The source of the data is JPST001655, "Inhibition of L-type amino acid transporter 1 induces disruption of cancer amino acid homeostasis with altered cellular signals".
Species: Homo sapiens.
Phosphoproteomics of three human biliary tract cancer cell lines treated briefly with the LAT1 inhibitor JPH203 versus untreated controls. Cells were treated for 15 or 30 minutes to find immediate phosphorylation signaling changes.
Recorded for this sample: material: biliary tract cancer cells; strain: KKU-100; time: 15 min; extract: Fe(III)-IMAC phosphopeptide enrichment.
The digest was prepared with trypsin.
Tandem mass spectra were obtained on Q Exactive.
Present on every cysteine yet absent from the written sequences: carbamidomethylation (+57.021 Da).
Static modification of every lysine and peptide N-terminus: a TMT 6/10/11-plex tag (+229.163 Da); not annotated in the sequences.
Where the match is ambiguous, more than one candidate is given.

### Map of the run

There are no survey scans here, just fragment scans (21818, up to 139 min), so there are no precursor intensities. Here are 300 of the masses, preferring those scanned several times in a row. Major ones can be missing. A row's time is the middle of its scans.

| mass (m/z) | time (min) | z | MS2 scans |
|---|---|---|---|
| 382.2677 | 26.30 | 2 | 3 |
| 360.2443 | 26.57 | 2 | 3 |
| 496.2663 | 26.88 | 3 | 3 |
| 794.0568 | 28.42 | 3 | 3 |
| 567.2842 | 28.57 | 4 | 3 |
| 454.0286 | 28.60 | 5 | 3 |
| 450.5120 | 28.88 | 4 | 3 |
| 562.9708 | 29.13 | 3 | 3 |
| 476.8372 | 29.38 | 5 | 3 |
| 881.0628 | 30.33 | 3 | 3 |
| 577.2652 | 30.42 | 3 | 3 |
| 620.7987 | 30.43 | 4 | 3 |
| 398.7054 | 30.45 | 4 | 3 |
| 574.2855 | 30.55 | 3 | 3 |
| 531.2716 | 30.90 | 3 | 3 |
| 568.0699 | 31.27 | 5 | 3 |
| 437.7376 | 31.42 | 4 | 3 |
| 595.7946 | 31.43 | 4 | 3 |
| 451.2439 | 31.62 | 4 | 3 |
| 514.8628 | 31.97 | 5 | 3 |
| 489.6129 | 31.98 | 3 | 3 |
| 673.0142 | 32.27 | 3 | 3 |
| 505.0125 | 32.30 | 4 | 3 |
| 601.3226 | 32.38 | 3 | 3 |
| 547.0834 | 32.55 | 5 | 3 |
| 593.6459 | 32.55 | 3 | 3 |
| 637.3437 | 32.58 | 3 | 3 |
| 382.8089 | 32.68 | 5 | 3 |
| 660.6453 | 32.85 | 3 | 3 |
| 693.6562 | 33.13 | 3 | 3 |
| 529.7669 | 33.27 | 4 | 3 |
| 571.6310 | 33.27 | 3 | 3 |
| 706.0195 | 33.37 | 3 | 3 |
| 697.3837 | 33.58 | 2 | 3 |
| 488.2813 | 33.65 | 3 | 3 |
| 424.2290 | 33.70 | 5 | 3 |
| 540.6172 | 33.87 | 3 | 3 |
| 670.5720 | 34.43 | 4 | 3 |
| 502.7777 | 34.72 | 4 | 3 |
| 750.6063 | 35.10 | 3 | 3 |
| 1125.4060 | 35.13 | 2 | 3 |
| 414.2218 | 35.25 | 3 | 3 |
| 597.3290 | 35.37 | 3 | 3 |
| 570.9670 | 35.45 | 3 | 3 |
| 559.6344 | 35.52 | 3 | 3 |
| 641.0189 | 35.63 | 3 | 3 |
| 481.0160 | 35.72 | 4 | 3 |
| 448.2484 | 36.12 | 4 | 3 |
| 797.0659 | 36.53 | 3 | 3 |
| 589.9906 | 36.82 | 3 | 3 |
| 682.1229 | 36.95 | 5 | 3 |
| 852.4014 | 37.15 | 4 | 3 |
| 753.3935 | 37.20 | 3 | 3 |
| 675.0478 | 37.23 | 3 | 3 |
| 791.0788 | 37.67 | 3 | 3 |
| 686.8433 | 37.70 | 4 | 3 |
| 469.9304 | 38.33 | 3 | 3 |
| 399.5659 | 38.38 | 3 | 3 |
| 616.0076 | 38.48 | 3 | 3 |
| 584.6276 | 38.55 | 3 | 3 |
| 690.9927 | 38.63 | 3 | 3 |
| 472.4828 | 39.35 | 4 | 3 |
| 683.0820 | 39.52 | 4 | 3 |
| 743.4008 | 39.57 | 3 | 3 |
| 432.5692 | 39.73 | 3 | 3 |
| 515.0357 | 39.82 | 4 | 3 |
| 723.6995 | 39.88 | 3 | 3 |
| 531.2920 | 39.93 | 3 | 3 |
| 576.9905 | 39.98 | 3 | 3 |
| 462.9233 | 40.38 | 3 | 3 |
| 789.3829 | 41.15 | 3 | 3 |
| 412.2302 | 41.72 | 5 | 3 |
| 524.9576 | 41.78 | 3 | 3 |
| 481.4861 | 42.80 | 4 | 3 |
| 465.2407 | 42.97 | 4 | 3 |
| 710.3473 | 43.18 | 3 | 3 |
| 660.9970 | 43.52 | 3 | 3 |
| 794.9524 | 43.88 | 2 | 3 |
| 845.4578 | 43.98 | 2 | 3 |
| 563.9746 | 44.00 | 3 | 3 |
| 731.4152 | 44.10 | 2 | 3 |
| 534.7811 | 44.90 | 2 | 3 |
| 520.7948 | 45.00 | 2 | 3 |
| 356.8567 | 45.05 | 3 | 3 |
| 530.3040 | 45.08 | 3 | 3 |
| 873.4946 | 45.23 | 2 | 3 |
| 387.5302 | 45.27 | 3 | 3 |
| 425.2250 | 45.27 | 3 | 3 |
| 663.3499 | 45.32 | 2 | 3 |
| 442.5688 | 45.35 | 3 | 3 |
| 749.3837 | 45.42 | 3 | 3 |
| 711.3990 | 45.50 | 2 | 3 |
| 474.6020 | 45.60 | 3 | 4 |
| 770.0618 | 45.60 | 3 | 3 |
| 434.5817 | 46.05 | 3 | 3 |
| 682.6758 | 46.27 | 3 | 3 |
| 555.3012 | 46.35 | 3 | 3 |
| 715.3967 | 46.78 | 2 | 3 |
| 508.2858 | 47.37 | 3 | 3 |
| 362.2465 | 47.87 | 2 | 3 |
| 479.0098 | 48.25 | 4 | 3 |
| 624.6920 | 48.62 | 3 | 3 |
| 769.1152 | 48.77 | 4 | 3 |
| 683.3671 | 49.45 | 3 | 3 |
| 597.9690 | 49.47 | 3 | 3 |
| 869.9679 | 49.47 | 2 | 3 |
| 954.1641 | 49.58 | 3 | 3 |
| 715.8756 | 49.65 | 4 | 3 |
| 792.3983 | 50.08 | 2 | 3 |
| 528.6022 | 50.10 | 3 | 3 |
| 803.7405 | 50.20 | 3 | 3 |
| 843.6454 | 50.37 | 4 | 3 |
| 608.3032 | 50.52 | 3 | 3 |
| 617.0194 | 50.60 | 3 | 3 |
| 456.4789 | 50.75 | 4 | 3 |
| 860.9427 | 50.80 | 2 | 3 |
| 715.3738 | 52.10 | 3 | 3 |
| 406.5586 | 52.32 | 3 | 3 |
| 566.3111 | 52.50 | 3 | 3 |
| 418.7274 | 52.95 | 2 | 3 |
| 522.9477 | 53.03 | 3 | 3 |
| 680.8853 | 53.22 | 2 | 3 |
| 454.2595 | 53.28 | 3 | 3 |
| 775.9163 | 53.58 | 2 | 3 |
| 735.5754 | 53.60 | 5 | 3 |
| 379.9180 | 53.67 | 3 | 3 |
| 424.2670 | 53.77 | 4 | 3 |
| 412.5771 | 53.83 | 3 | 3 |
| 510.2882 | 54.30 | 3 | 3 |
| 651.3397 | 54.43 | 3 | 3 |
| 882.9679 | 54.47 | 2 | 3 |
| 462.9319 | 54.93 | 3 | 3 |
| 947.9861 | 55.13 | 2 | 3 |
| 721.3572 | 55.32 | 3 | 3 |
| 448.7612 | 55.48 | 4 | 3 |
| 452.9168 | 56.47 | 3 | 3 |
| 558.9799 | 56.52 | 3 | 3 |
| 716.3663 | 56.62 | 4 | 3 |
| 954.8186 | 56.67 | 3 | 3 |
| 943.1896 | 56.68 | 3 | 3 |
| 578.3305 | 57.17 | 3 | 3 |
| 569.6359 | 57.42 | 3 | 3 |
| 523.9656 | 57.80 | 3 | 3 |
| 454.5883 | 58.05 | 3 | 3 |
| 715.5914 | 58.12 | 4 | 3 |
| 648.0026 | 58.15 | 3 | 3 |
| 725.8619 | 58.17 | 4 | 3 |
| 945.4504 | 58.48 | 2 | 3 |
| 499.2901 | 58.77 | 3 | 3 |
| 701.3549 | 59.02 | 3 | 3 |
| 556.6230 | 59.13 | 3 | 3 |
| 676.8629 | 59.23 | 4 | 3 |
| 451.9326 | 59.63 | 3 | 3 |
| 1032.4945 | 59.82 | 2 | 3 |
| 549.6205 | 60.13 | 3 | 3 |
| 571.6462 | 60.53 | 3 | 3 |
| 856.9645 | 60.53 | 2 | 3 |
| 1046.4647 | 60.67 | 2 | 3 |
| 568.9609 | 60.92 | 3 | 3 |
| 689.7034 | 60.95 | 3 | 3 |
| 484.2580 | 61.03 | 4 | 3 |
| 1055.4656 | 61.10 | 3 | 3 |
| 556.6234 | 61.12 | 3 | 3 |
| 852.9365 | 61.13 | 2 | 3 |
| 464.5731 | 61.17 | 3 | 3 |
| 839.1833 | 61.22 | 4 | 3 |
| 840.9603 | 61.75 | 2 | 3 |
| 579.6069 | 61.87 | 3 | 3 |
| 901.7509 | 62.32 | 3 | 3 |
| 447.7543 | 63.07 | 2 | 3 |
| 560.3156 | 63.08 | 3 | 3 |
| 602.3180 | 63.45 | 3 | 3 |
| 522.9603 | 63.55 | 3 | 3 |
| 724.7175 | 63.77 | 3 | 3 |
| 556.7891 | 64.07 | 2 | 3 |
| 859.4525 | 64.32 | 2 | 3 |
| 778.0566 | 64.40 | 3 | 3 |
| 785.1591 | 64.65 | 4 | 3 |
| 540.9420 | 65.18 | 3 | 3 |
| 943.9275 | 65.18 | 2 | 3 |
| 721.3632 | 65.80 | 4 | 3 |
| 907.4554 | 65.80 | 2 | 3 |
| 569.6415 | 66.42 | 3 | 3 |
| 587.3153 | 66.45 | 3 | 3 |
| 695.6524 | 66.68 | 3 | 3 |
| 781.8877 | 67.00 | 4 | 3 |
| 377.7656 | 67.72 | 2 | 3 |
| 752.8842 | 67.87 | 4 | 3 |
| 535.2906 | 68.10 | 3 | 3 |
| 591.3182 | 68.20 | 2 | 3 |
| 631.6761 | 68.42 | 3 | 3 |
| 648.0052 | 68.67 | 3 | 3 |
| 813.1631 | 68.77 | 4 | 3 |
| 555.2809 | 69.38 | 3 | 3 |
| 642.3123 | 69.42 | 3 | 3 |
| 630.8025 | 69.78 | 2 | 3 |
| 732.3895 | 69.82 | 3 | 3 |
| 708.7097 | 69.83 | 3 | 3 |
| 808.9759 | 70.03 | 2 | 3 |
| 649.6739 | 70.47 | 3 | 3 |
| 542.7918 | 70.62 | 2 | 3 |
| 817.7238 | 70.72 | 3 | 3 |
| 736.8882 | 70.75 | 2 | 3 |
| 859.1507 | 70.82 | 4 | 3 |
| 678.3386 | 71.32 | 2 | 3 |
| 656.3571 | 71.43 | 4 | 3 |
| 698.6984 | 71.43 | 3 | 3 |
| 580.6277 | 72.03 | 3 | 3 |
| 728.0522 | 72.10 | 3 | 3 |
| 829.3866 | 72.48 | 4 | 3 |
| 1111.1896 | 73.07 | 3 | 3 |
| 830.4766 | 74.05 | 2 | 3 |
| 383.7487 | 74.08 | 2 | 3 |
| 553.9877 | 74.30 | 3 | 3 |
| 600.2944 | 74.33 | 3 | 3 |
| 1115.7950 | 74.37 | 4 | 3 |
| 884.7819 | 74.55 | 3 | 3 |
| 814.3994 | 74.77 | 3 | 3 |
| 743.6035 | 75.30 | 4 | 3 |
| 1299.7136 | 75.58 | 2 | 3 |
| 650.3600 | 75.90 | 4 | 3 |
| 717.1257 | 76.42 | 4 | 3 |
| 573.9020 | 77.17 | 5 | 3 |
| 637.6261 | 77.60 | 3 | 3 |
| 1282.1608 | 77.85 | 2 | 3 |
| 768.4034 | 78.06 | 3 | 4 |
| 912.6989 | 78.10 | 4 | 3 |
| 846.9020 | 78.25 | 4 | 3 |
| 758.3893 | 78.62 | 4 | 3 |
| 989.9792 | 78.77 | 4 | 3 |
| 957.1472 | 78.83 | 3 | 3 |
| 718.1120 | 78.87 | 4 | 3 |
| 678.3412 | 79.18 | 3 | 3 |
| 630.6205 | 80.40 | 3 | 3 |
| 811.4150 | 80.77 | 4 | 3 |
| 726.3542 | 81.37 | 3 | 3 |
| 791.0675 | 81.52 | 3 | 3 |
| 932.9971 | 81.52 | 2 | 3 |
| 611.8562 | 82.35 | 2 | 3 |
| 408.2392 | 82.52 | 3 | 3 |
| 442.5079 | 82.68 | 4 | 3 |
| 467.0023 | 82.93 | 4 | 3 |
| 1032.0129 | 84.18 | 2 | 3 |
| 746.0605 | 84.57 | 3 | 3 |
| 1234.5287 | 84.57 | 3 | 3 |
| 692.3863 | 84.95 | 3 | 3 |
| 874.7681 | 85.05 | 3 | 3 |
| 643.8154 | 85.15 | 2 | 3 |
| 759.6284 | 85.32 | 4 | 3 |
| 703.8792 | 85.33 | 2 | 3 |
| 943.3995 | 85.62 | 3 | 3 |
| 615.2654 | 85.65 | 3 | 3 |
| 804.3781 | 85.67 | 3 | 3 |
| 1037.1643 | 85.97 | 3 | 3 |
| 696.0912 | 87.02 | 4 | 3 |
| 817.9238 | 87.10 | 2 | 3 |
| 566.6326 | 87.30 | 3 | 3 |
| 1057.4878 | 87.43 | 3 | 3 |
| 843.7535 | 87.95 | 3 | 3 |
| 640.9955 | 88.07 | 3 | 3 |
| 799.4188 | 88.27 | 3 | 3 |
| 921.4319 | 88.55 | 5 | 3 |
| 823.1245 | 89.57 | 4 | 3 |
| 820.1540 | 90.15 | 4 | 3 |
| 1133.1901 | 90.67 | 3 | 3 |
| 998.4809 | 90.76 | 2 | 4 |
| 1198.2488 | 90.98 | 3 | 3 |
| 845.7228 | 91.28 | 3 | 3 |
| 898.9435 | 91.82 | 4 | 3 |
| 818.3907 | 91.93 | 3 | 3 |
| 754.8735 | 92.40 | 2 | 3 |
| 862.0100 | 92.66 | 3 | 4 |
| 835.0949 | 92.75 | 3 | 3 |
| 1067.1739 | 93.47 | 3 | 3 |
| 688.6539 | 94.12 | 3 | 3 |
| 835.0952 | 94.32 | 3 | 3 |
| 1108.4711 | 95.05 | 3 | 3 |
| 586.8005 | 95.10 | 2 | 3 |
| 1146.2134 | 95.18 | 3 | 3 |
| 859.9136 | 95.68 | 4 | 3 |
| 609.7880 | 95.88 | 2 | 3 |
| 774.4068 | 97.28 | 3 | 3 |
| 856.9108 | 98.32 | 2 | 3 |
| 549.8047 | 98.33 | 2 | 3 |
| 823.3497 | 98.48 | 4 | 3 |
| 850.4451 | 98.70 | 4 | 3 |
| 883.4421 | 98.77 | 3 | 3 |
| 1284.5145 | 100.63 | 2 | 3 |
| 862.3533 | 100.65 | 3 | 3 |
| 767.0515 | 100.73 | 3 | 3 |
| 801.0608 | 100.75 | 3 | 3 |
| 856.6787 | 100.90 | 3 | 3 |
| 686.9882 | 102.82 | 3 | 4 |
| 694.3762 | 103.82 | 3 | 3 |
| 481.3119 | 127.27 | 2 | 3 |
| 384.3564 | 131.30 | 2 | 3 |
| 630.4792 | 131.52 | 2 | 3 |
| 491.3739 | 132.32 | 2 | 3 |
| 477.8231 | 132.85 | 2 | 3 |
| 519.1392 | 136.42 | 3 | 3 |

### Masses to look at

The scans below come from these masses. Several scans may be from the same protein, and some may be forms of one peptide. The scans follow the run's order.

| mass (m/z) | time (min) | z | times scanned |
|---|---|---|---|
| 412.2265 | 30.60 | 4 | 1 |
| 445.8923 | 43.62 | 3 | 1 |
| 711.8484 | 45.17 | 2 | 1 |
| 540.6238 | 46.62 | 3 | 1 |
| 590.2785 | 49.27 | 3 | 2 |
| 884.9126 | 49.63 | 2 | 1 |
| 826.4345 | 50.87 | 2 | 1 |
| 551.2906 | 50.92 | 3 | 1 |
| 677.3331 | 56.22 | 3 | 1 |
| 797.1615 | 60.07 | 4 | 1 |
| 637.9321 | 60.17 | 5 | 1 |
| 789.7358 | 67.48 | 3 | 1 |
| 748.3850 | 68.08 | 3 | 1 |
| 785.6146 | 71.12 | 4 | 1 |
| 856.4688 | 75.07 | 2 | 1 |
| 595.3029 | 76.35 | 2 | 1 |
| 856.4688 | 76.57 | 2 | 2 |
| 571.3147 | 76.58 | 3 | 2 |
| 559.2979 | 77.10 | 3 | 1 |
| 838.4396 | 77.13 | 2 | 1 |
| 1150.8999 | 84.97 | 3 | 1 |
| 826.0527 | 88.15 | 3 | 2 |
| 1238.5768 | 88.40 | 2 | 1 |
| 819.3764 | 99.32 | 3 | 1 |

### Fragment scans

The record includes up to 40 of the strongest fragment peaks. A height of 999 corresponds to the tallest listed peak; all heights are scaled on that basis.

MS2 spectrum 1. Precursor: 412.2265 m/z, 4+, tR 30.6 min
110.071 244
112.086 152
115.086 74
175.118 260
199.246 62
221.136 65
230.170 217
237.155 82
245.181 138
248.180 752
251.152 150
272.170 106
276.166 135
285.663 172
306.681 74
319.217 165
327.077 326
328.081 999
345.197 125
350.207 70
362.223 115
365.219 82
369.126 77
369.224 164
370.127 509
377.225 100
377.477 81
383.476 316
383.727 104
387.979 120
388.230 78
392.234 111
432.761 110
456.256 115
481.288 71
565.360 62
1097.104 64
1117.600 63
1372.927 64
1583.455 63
Proposed peptide: unassigned

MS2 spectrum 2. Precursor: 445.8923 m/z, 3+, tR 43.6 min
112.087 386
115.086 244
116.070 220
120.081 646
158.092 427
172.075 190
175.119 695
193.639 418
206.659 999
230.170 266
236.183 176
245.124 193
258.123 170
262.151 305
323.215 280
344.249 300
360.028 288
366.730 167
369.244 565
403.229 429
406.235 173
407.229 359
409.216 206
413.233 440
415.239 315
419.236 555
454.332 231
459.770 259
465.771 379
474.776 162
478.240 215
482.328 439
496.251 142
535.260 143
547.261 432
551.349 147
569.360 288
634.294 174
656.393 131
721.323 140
Proposed peptide: RISSS(ph)SFSR (0.35); RISS(ph)SSFSR (0.15); RISSSS(ph)FSR (0.10); RIS(ph)SSSFSR (0.05)
From: Keratin, type II cytoskeletal 8 (KRT8, P05787) (or a close relative), if the peptide is right
Annotation, assuming the first:
112.087 386 immonium R-NH3
115.086 244 none
116.070 220 none
120.081 646 immonium F
158.092 427 y1-NH3
172.075 190 none
175.119 695 y1
193.639 418 b1++
206.659 999 none
230.170 266 cleaved tag
236.183 176 none
245.124 193 y2-NH3
258.123 170 none
262.151 305 y2
323.215 280 none
344.249 300 none
360.028 288 none
366.730 167 none
369.244 565 none
403.229 429 none
406.235 173 none
407.229 359 none
409.216 206 y3
413.233 440 precursor-H3PO4+++
415.239 315 b6-H3PO4++
419.236 555 none
454.332 231 none
459.770 259 none
465.771 379 none
474.776 162 none
478.240 215 y4-H2O
482.328 439 b2-NH3
496.251 142 y4
535.260 143 none
547.261 432 none
551.349 147 none
569.360 288 b3-NH3
634.294 174 none
656.393 131 b4-NH3
721.323 140 none

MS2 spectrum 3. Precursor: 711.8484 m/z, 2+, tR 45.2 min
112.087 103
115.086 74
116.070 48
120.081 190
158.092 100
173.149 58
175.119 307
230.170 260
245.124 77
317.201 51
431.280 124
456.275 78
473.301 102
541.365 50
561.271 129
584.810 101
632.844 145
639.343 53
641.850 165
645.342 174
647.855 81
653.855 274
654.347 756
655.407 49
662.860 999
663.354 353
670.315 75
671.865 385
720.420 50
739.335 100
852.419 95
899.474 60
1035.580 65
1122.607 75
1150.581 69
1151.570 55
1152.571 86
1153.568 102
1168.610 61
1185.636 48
Proposed peptide: SRIS(ph)SSSFSR (0.90)
From: Keratin, type II cytoskeletal 8 (KRT8, P05787) (or a close relative)
Annotation:
112.087 103 immonium R-NH3
115.086 74 none
116.070 48 none
120.081 190 immonium F
158.092 100 y1-NH3
173.149 58 none
175.119 307 y1
230.170 260 cleaved tag
245.124 77 y2-NH3
317.201 51 b1
431.280 124 none
456.275 78 b2-NH3
473.301 102 b2
541.365 50 none
561.271 129 none
584.810 101 none
632.844 145 none
639.343 53 none
641.850 165 none
645.342 174 none
647.855 81 none
653.855 274 none
654.347 756 none
655.407 49 b4-H3PO4
662.860 999 precursor-H3PO4++
663.354 353 none
670.315 75 y6
671.865 385 none
720.420 50 none
739.335 100 y7-H3PO4
852.419 95 y8-H3PO4
899.474 60 none
1035.580 65 none
1122.607 75 none
1150.581 69 none
1151.570 55 none
1152.571 86 none
1153.568 102 none
1168.610 61 none
1185.636 48 none

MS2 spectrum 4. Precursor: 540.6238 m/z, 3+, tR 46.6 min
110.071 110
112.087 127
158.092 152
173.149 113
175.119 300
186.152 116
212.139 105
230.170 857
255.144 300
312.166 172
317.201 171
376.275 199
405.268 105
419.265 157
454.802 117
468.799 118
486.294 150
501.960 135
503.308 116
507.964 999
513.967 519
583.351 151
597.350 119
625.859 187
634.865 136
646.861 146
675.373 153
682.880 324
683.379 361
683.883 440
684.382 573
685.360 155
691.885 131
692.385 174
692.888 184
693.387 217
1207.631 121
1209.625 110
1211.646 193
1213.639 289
Proposed peptide: SYKVS(ph)TSGPR (0.85); SYKVST(ph)SGPR (0.05); SYKVSTS(ph)GPR (0.05)
From: Keratin, type II cytoskeletal 8 (KRT8, P05787) (or a close relative)
Annotation, assuming the first:
110.071 110 none
112.087 127 immonium R-NH3
158.092 152 y1-NH3
173.149 113 none
175.119 300 y1
186.152 116 none
212.139 105 none
230.170 857 cleaved tag
255.144 300 y2-NH3
312.166 172 y3-NH3
317.201 171 b1
376.275 199 none
405.268 105 none
419.265 157 b3++
454.802 117 none
468.799 118 b4++
486.294 150 none
501.960 135 none
503.308 116 b5-H3PO4++
507.964 999 precursor-H3PO4+++
513.967 519 none
583.351 151 none
597.350 119 b7-H3PO4++
625.859 187 b8-H3PO4++
634.865 136 none
646.861 146 none
675.373 153 none
682.880 324 none
683.379 361 none
683.883 440 none
684.382 573 none
685.360 155 y7-H3PO4
691.885 131 none
692.385 174 none
692.888 184 none
693.387 217 none
1207.631 121 none
1209.625 110 none
1211.646 193 none
1213.639 289 none

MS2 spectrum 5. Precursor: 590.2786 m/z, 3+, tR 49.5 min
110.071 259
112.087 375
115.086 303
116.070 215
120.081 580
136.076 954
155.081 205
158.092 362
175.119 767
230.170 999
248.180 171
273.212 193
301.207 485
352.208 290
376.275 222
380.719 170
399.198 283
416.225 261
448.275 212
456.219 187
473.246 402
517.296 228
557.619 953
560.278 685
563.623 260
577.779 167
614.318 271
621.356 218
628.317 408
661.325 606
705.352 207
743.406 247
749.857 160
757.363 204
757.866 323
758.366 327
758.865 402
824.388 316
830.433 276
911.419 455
Proposed peptide: AFS(ph)SRSYTSGPGSR (0.95)
From: Keratin, type II cytoskeletal 8 (KRT8, P05787) (or a close relative)
Annotation:
110.071 259 none
112.087 375 immonium R-NH3
115.086 303 none
116.070 215 none
120.081 580 immonium F
136.076 954 immonium Y
155.081 205 int. GP
158.092 362 y1-NH3
175.119 767 y1
230.170 999 cleaved tag
248.180 171 none
273.212 193 a1
301.207 485 b1
352.208 290 none
376.275 222 none
380.719 170 b5-H3PO4++
399.198 283 y4-NH3
416.225 261 y4
448.275 212 b2
456.219 187 y9++
473.246 402 y5
517.296 228 b3-H3PO4
557.619 953 precursor-H3PO4+++
560.278 685 y6
563.623 260 none
577.779 167 y11++
614.318 271 none
621.356 218 none
628.317 408 b10-H3PO4++
661.325 606 y7
705.352 207 b12-H3PO4++
743.406 247 none
749.857 160 none
757.363 204 none
757.866 323 none
758.366 327 none
758.865 402 none
824.388 316 y8
830.433 276 none
911.419 455 y9

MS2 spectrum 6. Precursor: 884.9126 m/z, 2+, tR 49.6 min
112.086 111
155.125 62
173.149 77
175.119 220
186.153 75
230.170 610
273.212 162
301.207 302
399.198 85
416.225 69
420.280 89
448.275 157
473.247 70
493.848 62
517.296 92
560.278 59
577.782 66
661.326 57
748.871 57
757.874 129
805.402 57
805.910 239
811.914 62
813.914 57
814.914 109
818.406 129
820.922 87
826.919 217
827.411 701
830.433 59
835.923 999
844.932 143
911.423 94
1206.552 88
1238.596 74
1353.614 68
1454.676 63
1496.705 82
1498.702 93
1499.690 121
Same neutral mass as scan 5, in a different charge state and at about the same time. Shared peaks include scan 5's b2, y1, y4, y5, y6, y7, y9 and y11++.
Proposed peptide: AFS(ph)SRSYTSGPGSR (0.90); AFSS(ph)RSYTSGPGSR (0.10)
From: Keratin, type II cytoskeletal 8 (KRT8, P05787) (or a close relative)
Annotation, assuming the first:
112.086 111 immonium R-NH3
155.125 62 none
173.149 77 none
175.119 220 y1
186.153 75 none
230.170 610 cleaved tag
273.212 162 a1
301.207 302 b1
399.198 85 y4-NH3
416.225 69 y4
420.280 89 a2
448.275 157 b2
473.247 70 y5
493.848 62 none
517.296 92 b3-H3PO4
560.278 59 y6
577.782 66 y11++
661.326 57 y7
748.871 57 b13-H3PO4++
757.874 129 none
805.402 57 none
805.910 239 none
811.914 62 none
813.914 57 none
814.914 109 none
818.406 129 none
820.922 87 none
826.919 217 none
827.411 701 none
830.433 59 none
835.923 999 precursor-H3PO4++
844.932 143 none
911.423 94 y9
1206.552 88 none
1238.596 74 none
1353.614 68 b10
1454.676 63 none
1496.705 82 none
1498.702 93 none
1499.690 121 none

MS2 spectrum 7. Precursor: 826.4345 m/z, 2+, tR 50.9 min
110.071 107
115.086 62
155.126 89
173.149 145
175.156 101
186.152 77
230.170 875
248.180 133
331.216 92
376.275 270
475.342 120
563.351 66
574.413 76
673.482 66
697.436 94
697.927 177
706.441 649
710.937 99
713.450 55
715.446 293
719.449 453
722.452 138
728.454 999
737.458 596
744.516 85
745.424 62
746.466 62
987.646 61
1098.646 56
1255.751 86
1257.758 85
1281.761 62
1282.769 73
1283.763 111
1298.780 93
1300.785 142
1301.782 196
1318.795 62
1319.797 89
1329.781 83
Proposed peptide: TS(ph)S(ph)SRAVVVK (0.75); TS(ph)SS(ph)RAVVVK (0.05)
From: Keratin, type II cytoskeletal 8 (KRT8, P05787) (or a close relative), if the peptide is right
Annotation, assuming the first:
110.071 107 none
115.086 62 none
155.126 89 none
173.149 145 none
175.156 101 none
186.152 77 none
230.170 875 cleaved tag
248.180 133 none
331.216 92 b1
376.275 270 y1
475.342 120 y2
563.351 66 none
574.413 76 y3
673.482 66 y4
697.436 94 none
697.927 177 none
706.441 649 none
710.937 99 none
713.450 55 none
715.446 293 none
719.449 453 none
722.452 138 none
728.454 999 none
737.458 596 none
744.516 85 y5
745.424 62 none
746.466 62 none
987.646 61 y7
1098.646 56 none
1255.751 86 none
1257.758 85 none
1281.761 62 none
1282.769 73 none
1283.763 111 none
1298.780 93 none
1300.785 142 none
1301.782 196 none
1318.795 62 none
1319.797 89 none
1329.781 83 none

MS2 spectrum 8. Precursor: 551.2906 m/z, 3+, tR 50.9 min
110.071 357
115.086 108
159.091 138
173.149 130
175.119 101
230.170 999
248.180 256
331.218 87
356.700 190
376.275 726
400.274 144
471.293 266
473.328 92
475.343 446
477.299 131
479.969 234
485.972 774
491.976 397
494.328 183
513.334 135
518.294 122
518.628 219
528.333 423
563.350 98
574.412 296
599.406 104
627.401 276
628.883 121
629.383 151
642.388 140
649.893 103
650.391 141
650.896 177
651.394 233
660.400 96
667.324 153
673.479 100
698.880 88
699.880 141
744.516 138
Proposed peptide: TS(ph)S(ph)SRAVVVK (0.65); TS(ph)SS(ph)RAVVVK (0.15); TSS(ph)S(ph)RAVVVK (0.10)
From: Keratin, type II cytoskeletal 8 (KRT8, P05787) (or a close relative)
Annotation, assuming the first:
110.071 357 none
115.086 108 none
159.091 138 none
173.149 130 none
175.119 101 none
230.170 999 cleaved tag
248.180 256 none
331.218 87 b1
356.700 190 none
376.275 726 y1
400.274 144 none
471.293 266 none
473.328 92 none
475.343 446 y2
477.299 131 none
479.969 234 none
485.972 774 none
491.976 397 none
494.328 183 y7++
513.334 135 none
518.294 122 none
518.628 219 precursor-H3PO4+++
528.333 423 none
563.350 98 none
574.412 296 y3
599.406 104 none
627.401 276 none
628.883 121 none
629.383 151 none
642.388 140 none
649.893 103 none
650.391 141 none
650.896 177 none
651.394 233 none
660.400 96 none
667.324 153 none
673.479 100 y4
698.880 88 none
699.880 141 none
744.516 138 y5

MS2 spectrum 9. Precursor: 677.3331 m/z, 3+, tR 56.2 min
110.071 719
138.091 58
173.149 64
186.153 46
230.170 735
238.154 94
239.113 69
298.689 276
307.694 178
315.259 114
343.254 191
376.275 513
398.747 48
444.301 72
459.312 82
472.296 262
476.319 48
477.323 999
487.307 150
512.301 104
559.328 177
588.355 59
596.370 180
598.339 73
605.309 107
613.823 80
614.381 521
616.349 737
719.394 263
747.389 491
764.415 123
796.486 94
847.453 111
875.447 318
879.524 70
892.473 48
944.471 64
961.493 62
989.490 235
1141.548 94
Proposed peptide: LESGMQNM(ox)S(ph)IHTK (0.99)
From: Keratin, type II cytoskeletal 8 (KRT8, P05787) (or a close relative)
Annotation:
110.071 719 immonium H
138.091 58 none
173.149 64 none
186.153 46 none
230.170 735 cleaved tag
238.154 94 none
239.113 69 int. HT
298.689 276 y3-H2O++
307.694 178 y3++
315.259 114 a1
343.254 191 b1
376.275 513 y1
398.747 48 y5-H3PO4++
444.301 72 a2
459.312 82 y2-H2O
472.296 262 b2
476.319 48 none
477.323 999 y2
487.307 150 none
512.301 104 none
559.328 177 b3
588.355 59 a4
596.370 180 y3-H2O
598.339 73 b4-H2O
605.309 107 none
613.823 80 none
614.381 521 y3
616.349 737 b4
719.394 263 a5
747.389 491 b5
764.415 123 none
796.486 94 y5-H3PO4
847.453 111 a6
875.447 318 b6
879.524 70 none
892.473 48 none
944.471 64 none
961.493 62 a7
989.490 235 b7
1141.548 94 none

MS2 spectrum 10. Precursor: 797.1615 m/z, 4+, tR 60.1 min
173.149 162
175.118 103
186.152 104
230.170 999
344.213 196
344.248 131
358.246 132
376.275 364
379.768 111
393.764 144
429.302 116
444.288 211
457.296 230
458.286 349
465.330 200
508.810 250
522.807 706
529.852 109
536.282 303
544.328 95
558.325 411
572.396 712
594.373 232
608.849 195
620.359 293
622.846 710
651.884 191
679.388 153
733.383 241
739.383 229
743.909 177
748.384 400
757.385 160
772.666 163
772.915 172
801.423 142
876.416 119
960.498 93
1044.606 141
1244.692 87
Proposed peptide: KGAAEEAELEDS(ph)DDEEKPVK (0.99)
From: Tuftelin-interacting protein 11 (TFIP11, Q9UBB9)
Annotation:
173.149 162 none
175.118 103 none
186.152 104 none
230.170 999 cleaved tag
344.213 196 none
344.248 131 none
358.246 132 b3++
376.275 364 y1
379.768 111 none
393.764 144 b4++
429.302 116 none
444.288 211 none
457.296 230 none
458.286 349 b5++
465.330 200 y4++
508.810 250 none
522.807 706 b6++
529.852 109 y5++
536.282 303 none
544.328 95 none
558.325 411 b7++
572.396 712 y3
594.373 232 y6++
608.849 195 none
620.359 293 none
622.846 710 b8++
651.884 191 y7++
679.388 153 b9++
733.383 241 none
739.383 229 none
743.909 177 b10++
748.384 400 none
757.385 160 none
772.666 163 precursor-H3PO4++++
772.915 172 precursor-H3PO4++++ isotope
801.423 142 b11++
876.416 119 b12-NH3++
960.498 93 none
1044.606 141 b6
1244.692 87 b8

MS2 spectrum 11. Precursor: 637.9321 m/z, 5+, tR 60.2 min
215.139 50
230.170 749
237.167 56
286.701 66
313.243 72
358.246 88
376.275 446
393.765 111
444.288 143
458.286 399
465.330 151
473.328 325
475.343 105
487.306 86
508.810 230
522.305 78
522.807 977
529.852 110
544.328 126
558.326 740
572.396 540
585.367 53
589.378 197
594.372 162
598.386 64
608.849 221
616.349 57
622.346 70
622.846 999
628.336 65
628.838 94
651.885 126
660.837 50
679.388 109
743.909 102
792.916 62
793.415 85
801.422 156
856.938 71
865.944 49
Same neutral mass as scan 10, at another charge and at about the same time. The peaks in common include scan 10's b10++, b11++, y1, y3, y4++, y5++, y6++ and y7++.
Proposed peptide: KGAAEEAELEDS(ph)DDEEKPVK (0.99)
From: Tuftelin-interacting protein 11 (TFIP11, Q9UBB9)
Annotation:
215.139 50 none
230.170 749 cleaved tag
237.167 56 none
286.701 66 y3++
313.243 72 none
358.246 88 b3++
376.275 446 y1
393.765 111 b4++
444.288 143 none
458.286 399 b5++
465.330 151 y4++
473.328 325 none
475.343 105 y2
487.306 86 int. EK
508.810 230 none
522.305 78 none
522.807 977 b6++
529.852 110 y5++
544.328 126 none
558.326 740 b7++
572.396 540 y3
585.367 53 y6-H2O++
589.378 197 none
594.372 162 y6++
598.386 64 none
608.849 221 none
616.349 57 int. EEK
622.346 70 none
622.846 999 b8++
628.336 65 none
628.838 94 none
651.885 126 y7++
660.837 50 none
679.388 109 b9++
743.909 102 b10++
792.916 62 b11-NH3++
793.415 85 b11-NH3++ isotope
801.422 156 b11++
856.938 71 none
865.944 49 y11-H3PO4++

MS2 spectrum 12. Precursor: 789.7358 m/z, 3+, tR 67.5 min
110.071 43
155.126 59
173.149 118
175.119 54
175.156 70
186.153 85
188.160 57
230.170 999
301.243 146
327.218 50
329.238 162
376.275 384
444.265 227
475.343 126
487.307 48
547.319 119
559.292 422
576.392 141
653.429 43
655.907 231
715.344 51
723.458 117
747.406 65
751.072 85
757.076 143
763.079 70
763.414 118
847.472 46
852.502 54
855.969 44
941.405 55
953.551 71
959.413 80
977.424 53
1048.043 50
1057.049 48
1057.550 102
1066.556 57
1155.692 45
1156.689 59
Proposed peptide: VDDSS(ph)EDKTEFTVK (0.80); VDDS(ph)SEDKTEFTVK (0.20)
From: Alanine--tRNA ligase, cytoplasmic (AARS1, P49588)
Annotation, assuming the first:
110.071 43 none
155.126 59 none
173.149 118 none
175.119 54 none
175.156 70 none
186.153 85 none
188.160 57 none
230.170 999 cleaved tag
301.243 146 a1
327.218 50 none
329.238 162 b1
376.275 384 y1
444.265 227 b2
475.343 126 y2
487.307 48 none
547.319 119 none
559.292 422 b3
576.392 141 y3
653.429 43 none
655.907 231 y7++
715.344 51 b5-H3PO4
723.458 117 y4
747.406 65 none
751.072 85 none
757.076 143 precursor-H3PO4+++
763.079 70 none
763.414 118 none
847.472 46 none
852.502 54 y5
855.969 44 y11-H3PO4++
941.405 55 none
953.551 71 y6
959.413 80 b7-H3PO4
977.424 53 none
1048.043 50 none
1057.049 48 none
1057.550 102 none
1066.556 57 none
1155.692 45 none
1156.689 59 none

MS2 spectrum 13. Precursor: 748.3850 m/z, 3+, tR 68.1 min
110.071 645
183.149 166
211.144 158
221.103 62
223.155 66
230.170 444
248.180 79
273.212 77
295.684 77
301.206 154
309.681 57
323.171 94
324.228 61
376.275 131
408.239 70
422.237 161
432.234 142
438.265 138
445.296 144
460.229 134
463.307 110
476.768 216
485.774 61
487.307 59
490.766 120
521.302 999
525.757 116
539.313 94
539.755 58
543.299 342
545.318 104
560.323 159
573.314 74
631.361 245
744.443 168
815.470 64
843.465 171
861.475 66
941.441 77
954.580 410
Proposed peptide: no confident match

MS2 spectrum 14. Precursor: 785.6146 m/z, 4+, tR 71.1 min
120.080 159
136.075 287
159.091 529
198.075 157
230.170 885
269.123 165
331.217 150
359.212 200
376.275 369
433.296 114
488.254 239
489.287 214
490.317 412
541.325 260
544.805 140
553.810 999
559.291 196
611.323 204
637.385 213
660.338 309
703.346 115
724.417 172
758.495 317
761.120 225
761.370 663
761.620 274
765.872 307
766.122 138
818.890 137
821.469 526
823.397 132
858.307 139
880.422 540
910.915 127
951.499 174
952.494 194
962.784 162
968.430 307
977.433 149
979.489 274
Proposed peptide: EEATYGVWAERDS(ph)DDERPSFGGK (0.99)
From: Tuftelin-interacting protein 11 (TFIP11, Q9UBB9)
Annotation:
120.080 159 immonium F
136.075 287 immonium Y
159.091 529 immonium W
198.075 157 none
230.170 885 cleaved tag
269.123 165 none
331.217 150 a1
359.212 200 b1
376.275 369 y1
433.296 114 y2
488.254 239 b2
489.287 214 y7++
490.317 412 y3
541.325 260 none
544.805 140 y8-H2O++
553.810 999 y8++
559.291 196 b3
611.323 204 y9++
637.385 213 y4
660.338 309 b4
703.346 115 y11-H3PO4++
724.417 172 y5
758.495 317 none
761.120 225 precursor-H3PO4++++
761.370 663 precursor-H3PO4++++ isotope
761.620 274 precursor-H3PO4++++ 2nd isotope
765.872 307 none
766.122 138 none
818.890 137 b12++
821.469 526 y6
823.397 132 b5
858.307 139 none
880.422 540 b6
910.915 127 b14-H3PO4++
951.499 174 a7
952.494 194 a7 isotope
962.784 162 none
968.430 307 b15-H3PO4++
977.433 149 none
979.489 274 b7

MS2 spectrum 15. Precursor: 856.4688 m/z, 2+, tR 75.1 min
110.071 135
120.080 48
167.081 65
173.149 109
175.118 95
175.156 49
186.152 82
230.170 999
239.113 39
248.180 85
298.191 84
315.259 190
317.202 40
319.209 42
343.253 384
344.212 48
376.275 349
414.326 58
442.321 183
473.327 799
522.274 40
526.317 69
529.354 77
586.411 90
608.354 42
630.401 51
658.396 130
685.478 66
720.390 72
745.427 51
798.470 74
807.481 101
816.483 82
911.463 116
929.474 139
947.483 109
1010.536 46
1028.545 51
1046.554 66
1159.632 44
Proposed peptide: LVSESS(ph)DVLPK (0.95)
From: Keratin, type II cytoskeletal 8 (KRT8, P05787) (or a close relative)
Annotation:
110.071 135 none
120.080 48 none
167.081 65 none
173.149 109 none
175.118 95 none
175.156 49 none
186.152 82 none
230.170 999 cleaved tag
239.113 39 none
248.180 85 none
298.191 84 none
315.259 190 a1
317.202 40 none
319.209 42 none
343.253 384 b1
344.212 48 none
376.275 349 y1
414.326 58 a2
442.321 183 b2
473.327 799 y2
522.274 40 none
526.317 69 none
529.354 77 b3
586.411 90 y3
608.354 42 none
630.401 51 a4
658.396 130 b4
685.478 66 y4
720.390 72 none
745.427 51 b5
798.470 74 none
807.481 101 precursor-H3PO4++
816.483 82 none
911.463 116 none
929.474 139 b7-H3PO4
947.483 109 none
1010.536 46 none
1028.545 51 b8-H3PO4
1046.554 66 none
1159.632 44 none

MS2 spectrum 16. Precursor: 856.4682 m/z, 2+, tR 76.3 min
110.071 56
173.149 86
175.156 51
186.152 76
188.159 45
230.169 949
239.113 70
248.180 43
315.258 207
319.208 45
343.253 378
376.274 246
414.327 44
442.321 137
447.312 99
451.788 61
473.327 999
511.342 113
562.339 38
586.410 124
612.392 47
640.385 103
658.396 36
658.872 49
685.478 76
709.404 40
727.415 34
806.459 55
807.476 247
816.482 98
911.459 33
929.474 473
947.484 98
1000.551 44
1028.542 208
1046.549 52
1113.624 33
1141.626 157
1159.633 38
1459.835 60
Proposed peptide: LVSES(ph)SDVLPK (0.45); LVSESS(ph)DVLPK (0.30); LVS(ph)ESSDVLPK (0.20)
From: Keratin, type II cytoskeletal 8 (KRT8, P05787) (or a close relative)
Annotation, assuming the first:
110.071 56 none
173.149 86 none
175.156 51 none
186.152 76 none
188.159 45 none
230.169 949 cleaved tag
239.113 70 none
248.180 43 none
315.258 207 a1
319.208 45 none
343.253 378 b1
376.274 246 y1
414.327 44 a2
442.321 137 b2
447.312 99 none
451.788 61 none
473.327 999 y2
511.342 113 b3-H2O
562.339 38 none
586.410 124 y3
612.392 47 none
640.385 103 b4-H2O
658.396 36 b4
658.872 49 none
685.478 76 y4
709.404 40 none
727.415 34 b5-H3PO4
806.459 55 none
807.476 247 precursor-H3PO4++
816.482 98 none
911.459 33 none
929.474 473 b7-H3PO4
947.484 98 none
1000.551 44 none
1028.542 208 b8-H3PO4
1046.549 52 none
1113.624 33 none
1141.626 157 b9-H3PO4
1159.633 38 none
1459.835 60 none

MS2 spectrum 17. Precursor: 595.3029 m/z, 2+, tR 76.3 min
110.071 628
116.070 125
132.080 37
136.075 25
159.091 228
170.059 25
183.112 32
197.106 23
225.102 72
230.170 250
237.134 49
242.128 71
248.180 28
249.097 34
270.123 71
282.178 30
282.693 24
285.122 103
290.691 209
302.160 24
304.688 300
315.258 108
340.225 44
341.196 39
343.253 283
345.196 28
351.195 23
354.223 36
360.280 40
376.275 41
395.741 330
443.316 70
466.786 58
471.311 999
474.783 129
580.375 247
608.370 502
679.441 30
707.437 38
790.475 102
Proposed peptide: IQHVT(ph)WP (0.99)
From: Ashwin (C2orf49, Q9BVC5)
Annotation:
110.071 628 immonium H
116.070 125 y1
132.080 37 none
136.075 25 none
159.091 228 immonium W
170.059 25 none
183.112 32 none
197.106 23 none
225.102 72 none
230.170 250 cleaved tag
237.134 49 int. HV
242.128 71 none
248.180 28 none
249.097 34 none
270.123 71 none
282.178 30 none
282.693 24 none
285.122 103 none
290.691 209 none
302.160 24 none
304.688 300 none
315.258 108 a1
340.225 44 none
341.196 39 none
343.253 283 b1
345.196 28 none
351.195 23 none
354.223 36 b4++
360.280 40 none
376.275 41 none
395.741 330 b5-H3PO4++
443.316 70 a2
466.786 58 none
471.311 999 b2
474.783 129 none
580.375 247 a3
608.370 502 b3
679.441 30 a4
707.437 38 b4
790.475 102 b5-H3PO4

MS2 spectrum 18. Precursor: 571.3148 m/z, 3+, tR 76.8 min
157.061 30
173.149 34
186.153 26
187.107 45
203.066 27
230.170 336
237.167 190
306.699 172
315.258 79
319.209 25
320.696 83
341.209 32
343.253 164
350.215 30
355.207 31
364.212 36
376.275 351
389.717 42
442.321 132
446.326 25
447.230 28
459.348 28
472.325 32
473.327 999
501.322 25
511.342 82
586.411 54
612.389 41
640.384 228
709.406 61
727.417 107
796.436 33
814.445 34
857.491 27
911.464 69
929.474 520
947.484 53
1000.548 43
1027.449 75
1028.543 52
Same neutral mass as scan 15, at another charge, but 2 min later. A modification may sit on another residue here, which would move the fragments between the two sites. Shared peaks include scan 15's b1, b2, y1, y2 and y3.
Proposed peptide: LVS(ph)ESSDVLPK (0.95)
From: Keratin, type II cytoskeletal 8 (KRT8, P05787) (or a close relative)
Annotation:
157.061 30 none
173.149 34 none
186.153 26 none
187.107 45 none
203.066 27 int. SD
230.170 336 cleaved tag
237.167 190 y2++
306.699 172 none
315.258 79 a1
319.209 25 none
320.696 83 none
341.209 32 none
343.253 164 b1
350.215 30 none
355.207 31 none
364.212 36 none
376.275 351 y1
389.717 42 none
442.321 132 b2
446.326 25 none
447.230 28 none
459.348 28 none
472.325 32 none
473.327 999 y2
501.322 25 none
511.342 82 b3-H3PO4
586.411 54 y3
612.389 41 none
640.384 228 b4-H3PO4
709.406 61 none
727.417 107 b5-H3PO4
796.436 33 none
814.445 34 b6-H3PO4
857.491 27 none
911.464 69 none
929.474 520 b7-H3PO4
947.484 53 none
1000.548 43 none
1027.449 75 b7
1028.543 52 b8-H3PO4

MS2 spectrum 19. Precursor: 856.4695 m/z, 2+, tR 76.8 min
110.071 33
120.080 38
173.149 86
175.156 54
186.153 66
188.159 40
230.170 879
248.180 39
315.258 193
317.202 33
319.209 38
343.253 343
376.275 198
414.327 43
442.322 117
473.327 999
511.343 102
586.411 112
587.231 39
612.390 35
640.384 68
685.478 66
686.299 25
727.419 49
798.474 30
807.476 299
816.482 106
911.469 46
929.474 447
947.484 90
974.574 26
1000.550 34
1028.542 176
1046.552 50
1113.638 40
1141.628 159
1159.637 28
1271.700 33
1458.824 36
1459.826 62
Same precursor as scan 15, but 2 min later. A modification may sit on another residue here, which would move the fragments between the two sites. Recurring here: that scan's b1, b2, y1, y2, y3 and y4.
Proposed peptide: LVS(ph)ESSDVLPK (0.98)
From: Keratin, type II cytoskeletal 8 (KRT8, P05787) (or a close relative)
Annotation:
110.071 33 none
120.080 38 none
173.149 86 none
175.156 54 none
186.153 66 none
188.159 40 none
230.170 879 cleaved tag
248.180 39 none
315.258 193 a1
317.202 33 none
319.209 38 none
343.253 343 b1
376.275 198 y1
414.327 43 a2
442.322 117 b2
473.327 999 y2
511.343 102 b3-H3PO4
586.411 112 y3
587.231 39 none
612.390 35 none
640.384 68 b4-H3PO4
685.478 66 y4
686.299 25 none
727.419 49 b5-H3PO4
798.474 30 none
807.476 299 precursor-H3PO4++
816.482 106 none
911.469 46 none
929.474 447 b7-H3PO4
947.484 90 none
974.574 26 y7
1000.550 34 none
1028.542 176 b8-H3PO4
1046.552 50 none
1113.638 40 none
1141.628 159 b9-H3PO4
1159.637 28 none
1271.700 33 y10-H3PO4
1458.824 36 none
1459.826 62 none

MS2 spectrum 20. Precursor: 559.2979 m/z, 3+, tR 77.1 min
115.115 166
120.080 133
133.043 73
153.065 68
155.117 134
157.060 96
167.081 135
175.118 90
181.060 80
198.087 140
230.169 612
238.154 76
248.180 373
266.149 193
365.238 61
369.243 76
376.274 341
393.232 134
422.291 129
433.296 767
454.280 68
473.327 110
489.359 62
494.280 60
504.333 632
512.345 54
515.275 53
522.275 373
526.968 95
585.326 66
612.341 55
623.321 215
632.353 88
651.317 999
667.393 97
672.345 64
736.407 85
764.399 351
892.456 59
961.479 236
Proposed peptide: YEELQS(ph)LAGK (0.99)
From: Keratin, type II cytoskeletal 8 (KRT8, P05787) (or a close relative)
Annotation:
115.115 166 none
120.080 133 none
133.043 73 none
153.065 68 none
155.117 134 none
157.060 96 none
167.081 135 none
175.118 90 none
181.060 80 none
198.087 140 none
230.169 612 cleaved tag
238.154 76 none
248.180 373 none
266.149 193 none
365.238 61 a1
369.243 76 none
376.274 341 y1
393.232 134 b1
422.291 129 none
433.296 767 y2
454.280 68 none
473.327 110 none
489.359 62 none
494.280 60 a2
504.333 632 y3
512.345 54 none
515.275 53 none
522.275 373 b2
526.968 95 none
585.326 66 none
612.341 55 none
623.321 215 a3
632.353 88 none
651.317 999 b3
667.393 97 none
672.345 64 none
736.407 85 a4
764.399 351 b4
892.456 59 b5
961.479 236 b6-H3PO4

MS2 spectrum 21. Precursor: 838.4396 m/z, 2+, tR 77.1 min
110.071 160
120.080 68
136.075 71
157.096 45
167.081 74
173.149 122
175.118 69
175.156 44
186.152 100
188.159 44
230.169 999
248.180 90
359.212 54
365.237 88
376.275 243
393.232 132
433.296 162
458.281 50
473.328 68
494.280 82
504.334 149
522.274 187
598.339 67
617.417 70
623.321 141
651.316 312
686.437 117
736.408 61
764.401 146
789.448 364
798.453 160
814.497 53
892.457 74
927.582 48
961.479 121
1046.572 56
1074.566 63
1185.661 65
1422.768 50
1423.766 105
Same neutral mass as scan 20, at another charge and at about the same time. Recurring here: scan 20's b1, b2, b3, b4, b5, y1, y2 and y3.
Proposed peptide: YEELQS(ph)LAGK (0.99)
From: Keratin, type II cytoskeletal 8 (KRT8, P05787) (or a close relative)
Annotation:
110.071 160 none
120.080 68 none
136.075 71 immonium Y
157.096 45 none
167.081 74 none
173.149 122 none
175.118 69 none
175.156 44 none
186.152 100 none
188.159 44 none
230.169 999 cleaved tag
248.180 90 none
359.212 54 none
365.237 88 a1
376.275 243 y1
393.232 132 b1
433.296 162 y2
458.281 50 none
473.328 68 none
494.280 82 a2
504.334 149 y3
522.274 187 b2
598.339 67 none
617.417 70 y4
623.321 141 a3
651.316 312 b3
686.437 117 y5-H3PO4
736.408 61 a4
764.401 146 b4
789.448 364 precursor-H3PO4++
798.453 160 none
814.497 53 y6-H3PO4
892.457 74 b5
927.582 48 y7-H3PO4
961.479 121 b6-H3PO4
1046.572 56 none
1074.566 63 b7-H3PO4
1185.661 65 y9-H3PO4
1422.768 50 none
1423.766 105 none

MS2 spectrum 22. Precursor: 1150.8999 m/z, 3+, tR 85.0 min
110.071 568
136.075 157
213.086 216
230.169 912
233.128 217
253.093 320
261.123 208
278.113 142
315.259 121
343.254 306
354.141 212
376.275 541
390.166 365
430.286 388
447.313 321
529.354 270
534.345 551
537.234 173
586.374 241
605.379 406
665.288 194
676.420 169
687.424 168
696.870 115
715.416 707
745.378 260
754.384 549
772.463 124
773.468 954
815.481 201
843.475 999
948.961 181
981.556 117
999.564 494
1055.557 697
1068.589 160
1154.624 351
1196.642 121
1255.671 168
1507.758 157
Proposed peptide: LSVGEQPDVTHDPYEFLQS(ph)PEPAASAK (0.99)
From: Bromodomain-containing protein 9 (BRD9, Q9H8M2)
Annotation:
110.071 568 immonium H
136.075 157 immonium Y
213.086 216 int. PD
230.169 912 cleaved tag
233.128 217 int. PY-CO
253.093 320 int. HD
261.123 208 int. PY
278.113 142 none
315.259 121 a1
343.254 306 b1
354.141 212 int. THD
376.275 541 y1
390.166 365 int. PYE
430.286 388 b2
447.313 321 y2
529.354 270 b3
534.345 551 y3
537.234 173 int. PYEF
586.374 241 b4
605.379 406 y4
665.288 194 int. PDVTHD
676.420 169 y5
687.424 168 a5
696.870 115 b11++
715.416 707 b5
745.378 260 b12-H2O++
754.384 549 b12++
772.463 124 none
773.468 954 y6
815.481 201 a6
843.475 999 b6
948.961 181 b15++
981.556 117 y8-H2O
999.564 494 y8
1055.557 697 b8
1068.589 160 y9-H3PO4
1154.624 351 b9
1196.642 121 y10-H3PO4
1255.671 168 b10
1507.758 157 b12

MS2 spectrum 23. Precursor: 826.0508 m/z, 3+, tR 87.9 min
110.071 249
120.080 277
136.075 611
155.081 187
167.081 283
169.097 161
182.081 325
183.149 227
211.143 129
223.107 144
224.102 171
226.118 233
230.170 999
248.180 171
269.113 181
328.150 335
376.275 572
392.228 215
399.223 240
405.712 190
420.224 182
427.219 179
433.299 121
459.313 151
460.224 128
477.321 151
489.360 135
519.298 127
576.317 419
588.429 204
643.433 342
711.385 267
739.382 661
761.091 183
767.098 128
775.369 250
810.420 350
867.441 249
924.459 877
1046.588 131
Proposed peptide: TTSGYAGGLSSAYGGLTS(ph)PGLSY (0.55); TTSGYAGGLS(ph)SAYGGLTSPGLSY (0.15); TTSGYAGGLSSAYGGLT(ph)SPGLSY (0.05); TTSGYAGGLSS(ph)AYGGLTSPGLSY (0.05)
From: Keratin, type II cytoskeletal 8 (KRT8, P05787) (or a close relative)
Annotation, assuming the first:
110.071 249 none
120.080 277 none
136.075 611 immonium Y
155.081 187 none
167.081 283 none
169.097 161 none
182.081 325 y1
183.149 227 none
211.143 129 none
223.107 144 none
224.102 171 none
226.118 233 none
230.170 999 cleaved tag
248.180 171 none
269.113 181 y2
328.150 335 none
376.275 572 none
392.228 215 none
399.223 240 none
405.712 190 none
420.224 182 none
427.219 179 none
433.299 121 none
459.313 151 none
460.224 128 none
477.321 151 none
489.360 135 none
519.298 127 b3
576.317 419 b4
588.429 204 none
643.433 342 none
711.385 267 a5
739.382 661 b5
761.091 183 none
767.098 128 none
775.369 250 none
810.420 350 b6
867.441 249 b7
924.459 877 b8
1046.588 131 none

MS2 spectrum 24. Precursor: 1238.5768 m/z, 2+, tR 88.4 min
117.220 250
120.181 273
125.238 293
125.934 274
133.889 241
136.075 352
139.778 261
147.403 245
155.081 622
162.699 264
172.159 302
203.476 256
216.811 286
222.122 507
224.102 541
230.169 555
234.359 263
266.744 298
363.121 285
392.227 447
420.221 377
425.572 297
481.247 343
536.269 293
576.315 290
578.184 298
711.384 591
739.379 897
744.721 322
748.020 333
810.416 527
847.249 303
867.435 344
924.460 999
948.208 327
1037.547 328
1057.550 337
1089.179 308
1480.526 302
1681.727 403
Proposed peptide: TTSGYAGGLSSAYGGLTS(ph)PGLSY (0.45); TTSGYAGGLSSAYGGLTSPGLSY(ph) (0.15); TTSGYAGGLS(ph)SAYGGLTSPGLSY (0.10); TTSGYAGGLSS(ph)AYGGLTSPGLSY (0.10)
From: Keratin, type II cytoskeletal 8 (KRT8, P05787) (or a close relative), if the peptide is right
Annotation, assuming the first:
117.220 250 none
120.181 273 none
125.238 293 none
125.934 274 none
133.889 241 none
136.075 352 immonium Y
139.778 261 none
147.403 245 none
155.081 622 none
162.699 264 none
172.159 302 none
203.476 256 none
216.811 286 none
222.122 507 none
224.102 541 none
230.169 555 cleaved tag
234.359 263 none
266.744 298 none
363.121 285 none
392.227 447 none
420.221 377 none
425.572 297 none
481.247 343 none
536.269 293 y5
576.315 290 b4
578.184 298 none
711.384 591 a5
739.379 897 b5
744.721 322 none
748.020 333 none
810.416 527 b6
847.249 303 none
867.435 344 b7
924.460 999 b8
948.208 327 none
1037.547 328 b9
1057.550 337 none
1089.179 308 none
1480.526 302 none
1681.727 403 none

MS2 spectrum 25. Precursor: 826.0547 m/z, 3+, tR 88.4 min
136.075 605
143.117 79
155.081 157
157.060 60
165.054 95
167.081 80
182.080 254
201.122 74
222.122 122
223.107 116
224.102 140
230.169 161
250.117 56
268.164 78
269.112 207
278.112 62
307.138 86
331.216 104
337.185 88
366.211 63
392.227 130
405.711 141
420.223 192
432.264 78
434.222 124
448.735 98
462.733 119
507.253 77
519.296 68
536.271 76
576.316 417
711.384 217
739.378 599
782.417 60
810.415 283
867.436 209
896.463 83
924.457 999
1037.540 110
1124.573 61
Proposed peptide: TTSGYAGGLSSAYGGLTS(ph)PGLSY (0.65); TTSGYAGGLSS(ph)AYGGLTSPGLSY (0.10); TTSGYAGGLSSAYGGLT(ph)SPGLSY (0.10); TTSGYAGGLSSAY(ph)GGLTSPGLSY (0.10)
From: Keratin, type II cytoskeletal 8 (KRT8, P05787) (or a close relative)
Annotation, assuming the first:
136.075 605 immonium Y
143.117 79 none
155.081 157 int. PG
157.060 60 none
165.054 95 none
167.081 80 none
182.080 254 y1
201.122 74 int. LS
222.122 122 none
223.107 116 none
224.102 140 none
230.169 161 cleaved tag
250.117 56 none
268.164 78 int. PGL
269.112 207 y2
278.112 62 int. YGG
307.138 86 none
331.216 104 b1
337.185 88 none
366.211 63 none
392.227 130 none
405.711 141 none
420.223 192 none
432.264 78 b2
434.222 124 none
448.735 98 none
462.733 119 none
507.253 77 none
519.296 68 b3
536.271 76 y5
576.316 417 b4
711.384 217 a5
739.378 599 b5
782.417 60 a6
810.415 283 b6
867.436 209 b7
896.463 83 a8
924.457 999 b8
1037.540 110 b9
1124.573 61 b10

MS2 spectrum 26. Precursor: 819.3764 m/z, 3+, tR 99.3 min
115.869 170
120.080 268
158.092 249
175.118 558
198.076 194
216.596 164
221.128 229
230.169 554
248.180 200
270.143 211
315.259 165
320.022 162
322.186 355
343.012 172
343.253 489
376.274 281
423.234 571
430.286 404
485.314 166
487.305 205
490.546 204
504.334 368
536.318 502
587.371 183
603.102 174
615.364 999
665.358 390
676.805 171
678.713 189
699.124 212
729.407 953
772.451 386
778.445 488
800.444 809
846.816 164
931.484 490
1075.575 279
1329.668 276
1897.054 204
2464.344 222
Proposed peptide: LSGQNAMGS(ph)QDS(ph)LLEITFR (0.99)
From: Carboxyl-terminal PDZ ligand of neuronal nitric oxide synthase protein (NOS1AP, O75052)
Annotation:
115.869 170 none
120.080 268 immonium F
158.092 249 y1-NH3
175.118 558 y1
198.076 194 none
216.596 164 none
221.128 229 none
230.169 554 cleaved tag
248.180 200 none
270.143 211 none
315.259 165 a1
320.022 162 none
322.186 355 y2
343.012 172 none
343.253 489 b1
376.274 281 none
423.234 571 y3
430.286 404 b2
485.314 166 none
487.305 205 b3
490.546 204 none
504.334 368 none
536.318 502 y4
587.371 183 a4
603.102 174 none
615.364 999 b4
665.358 390 y5
676.805 171 none
678.713 189 none
699.124 212 none
729.407 953 b5
772.451 386 a6
778.445 488 y6
800.444 809 b6
846.816 164 none
931.484 490 b7
1075.575 279 y9-H3PO4
1329.668 276 none
1897.054 204 none
2464.344 222 none

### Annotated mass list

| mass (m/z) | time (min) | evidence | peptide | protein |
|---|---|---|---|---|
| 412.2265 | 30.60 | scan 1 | unlabelled | - |
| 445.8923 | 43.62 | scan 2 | RISSS(ph)SFSR (only a guess) | KRT8 (or a close relative), if the peptide is right |
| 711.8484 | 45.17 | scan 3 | SRIS(ph)SSSFSR | KRT8 (or a close relative) |
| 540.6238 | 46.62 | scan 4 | SYKVS(ph)TSGPR (site uncertain) | KRT8 (or a close relative) |
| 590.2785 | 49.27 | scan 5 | AFS(ph)SRSYTSGPGSR | KRT8 (or a close relative) |
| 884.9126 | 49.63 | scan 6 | AFS(ph)SRSYTSGPGSR (site uncertain) | KRT8 (or a close relative) |
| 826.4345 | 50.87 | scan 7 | TS(ph)S(ph)SRAVVVK (uncertain) | KRT8 (or a close relative), if the peptide is right |
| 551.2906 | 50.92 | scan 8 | TS(ph)S(ph)SRAVVVK (site uncertain) | KRT8 (or a close relative) |
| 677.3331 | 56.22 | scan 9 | LESGMQNM(ox)S(ph)IHTK | KRT8 (or a close relative) |
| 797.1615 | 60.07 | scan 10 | KGAAEEAELEDS(ph)DDEEKPVK | TFIP11 |
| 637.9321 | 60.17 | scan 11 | KGAAEEAELEDS(ph)DDEEKPVK | TFIP11 |
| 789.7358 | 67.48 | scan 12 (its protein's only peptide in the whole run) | VDDSS(ph)EDKTEFTVK (site uncertain) | AARS1 (rests on one peptide) |
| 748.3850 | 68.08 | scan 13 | unlabelled | - |
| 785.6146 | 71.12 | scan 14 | EEATYGVWAERDS(ph)DDERPSFGGK | TFIP11 |
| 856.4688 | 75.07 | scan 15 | LVSESS(ph)DVLPK | KRT8 (or a close relative) |
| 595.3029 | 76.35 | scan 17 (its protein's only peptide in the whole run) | IQHVT(ph)WP | C2orf49 (rests on one peptide) |
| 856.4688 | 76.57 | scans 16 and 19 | LVS(ph)ESSDVLPK | KRT8 (or a close relative) |
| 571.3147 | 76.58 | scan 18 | LVS(ph)ESSDVLPK | KRT8 (or a close relative) |
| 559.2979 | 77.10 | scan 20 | YEELQS(ph)LAGK | KRT8 (or a close relative) |
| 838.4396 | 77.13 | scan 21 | YEELQS(ph)LAGK | KRT8 (or a close relative) |
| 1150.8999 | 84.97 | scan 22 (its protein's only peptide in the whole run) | LSVGEQPDVTHDPYEFLQS(ph)PEPAASAK | BRD9 (rests on one peptide) |
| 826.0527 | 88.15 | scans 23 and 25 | TTSGYAGGLSSAYGGLTS(ph)PGLSY (site uncertain) | KRT8 (or a close relative) |
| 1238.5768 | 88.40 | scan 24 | TTSGYAGGLSSAYGGLTS(ph)PGLSY (only a guess) | KRT8 (or a close relative), if the peptide is right |
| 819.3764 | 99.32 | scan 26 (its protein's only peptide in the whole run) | LSGQNAMGS(ph)QDS(ph)LLEITFR | NOS1AP (rests on one peptide) |

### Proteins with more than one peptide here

- Scans 3, 4, 5, 6, 8, 9, 15, 16, 18, 19, 20, 21, 23 and 25: 8 peptides of Keratin, type II cytoskeletal 8 (KRT8, P05787). These scans cover residues 9-40, 286-295, 402-437, 455-464 and 473-483 of its 483 residues. Scans 2, 7 and 24 may belong here too.
- Scans 10, 11 and 14: 2 peptides of Tuftelin-interacting protein 11 (TFIP11, Q9UBB9). These scans cover residues 47-69 and 87-106 of its 837 residues.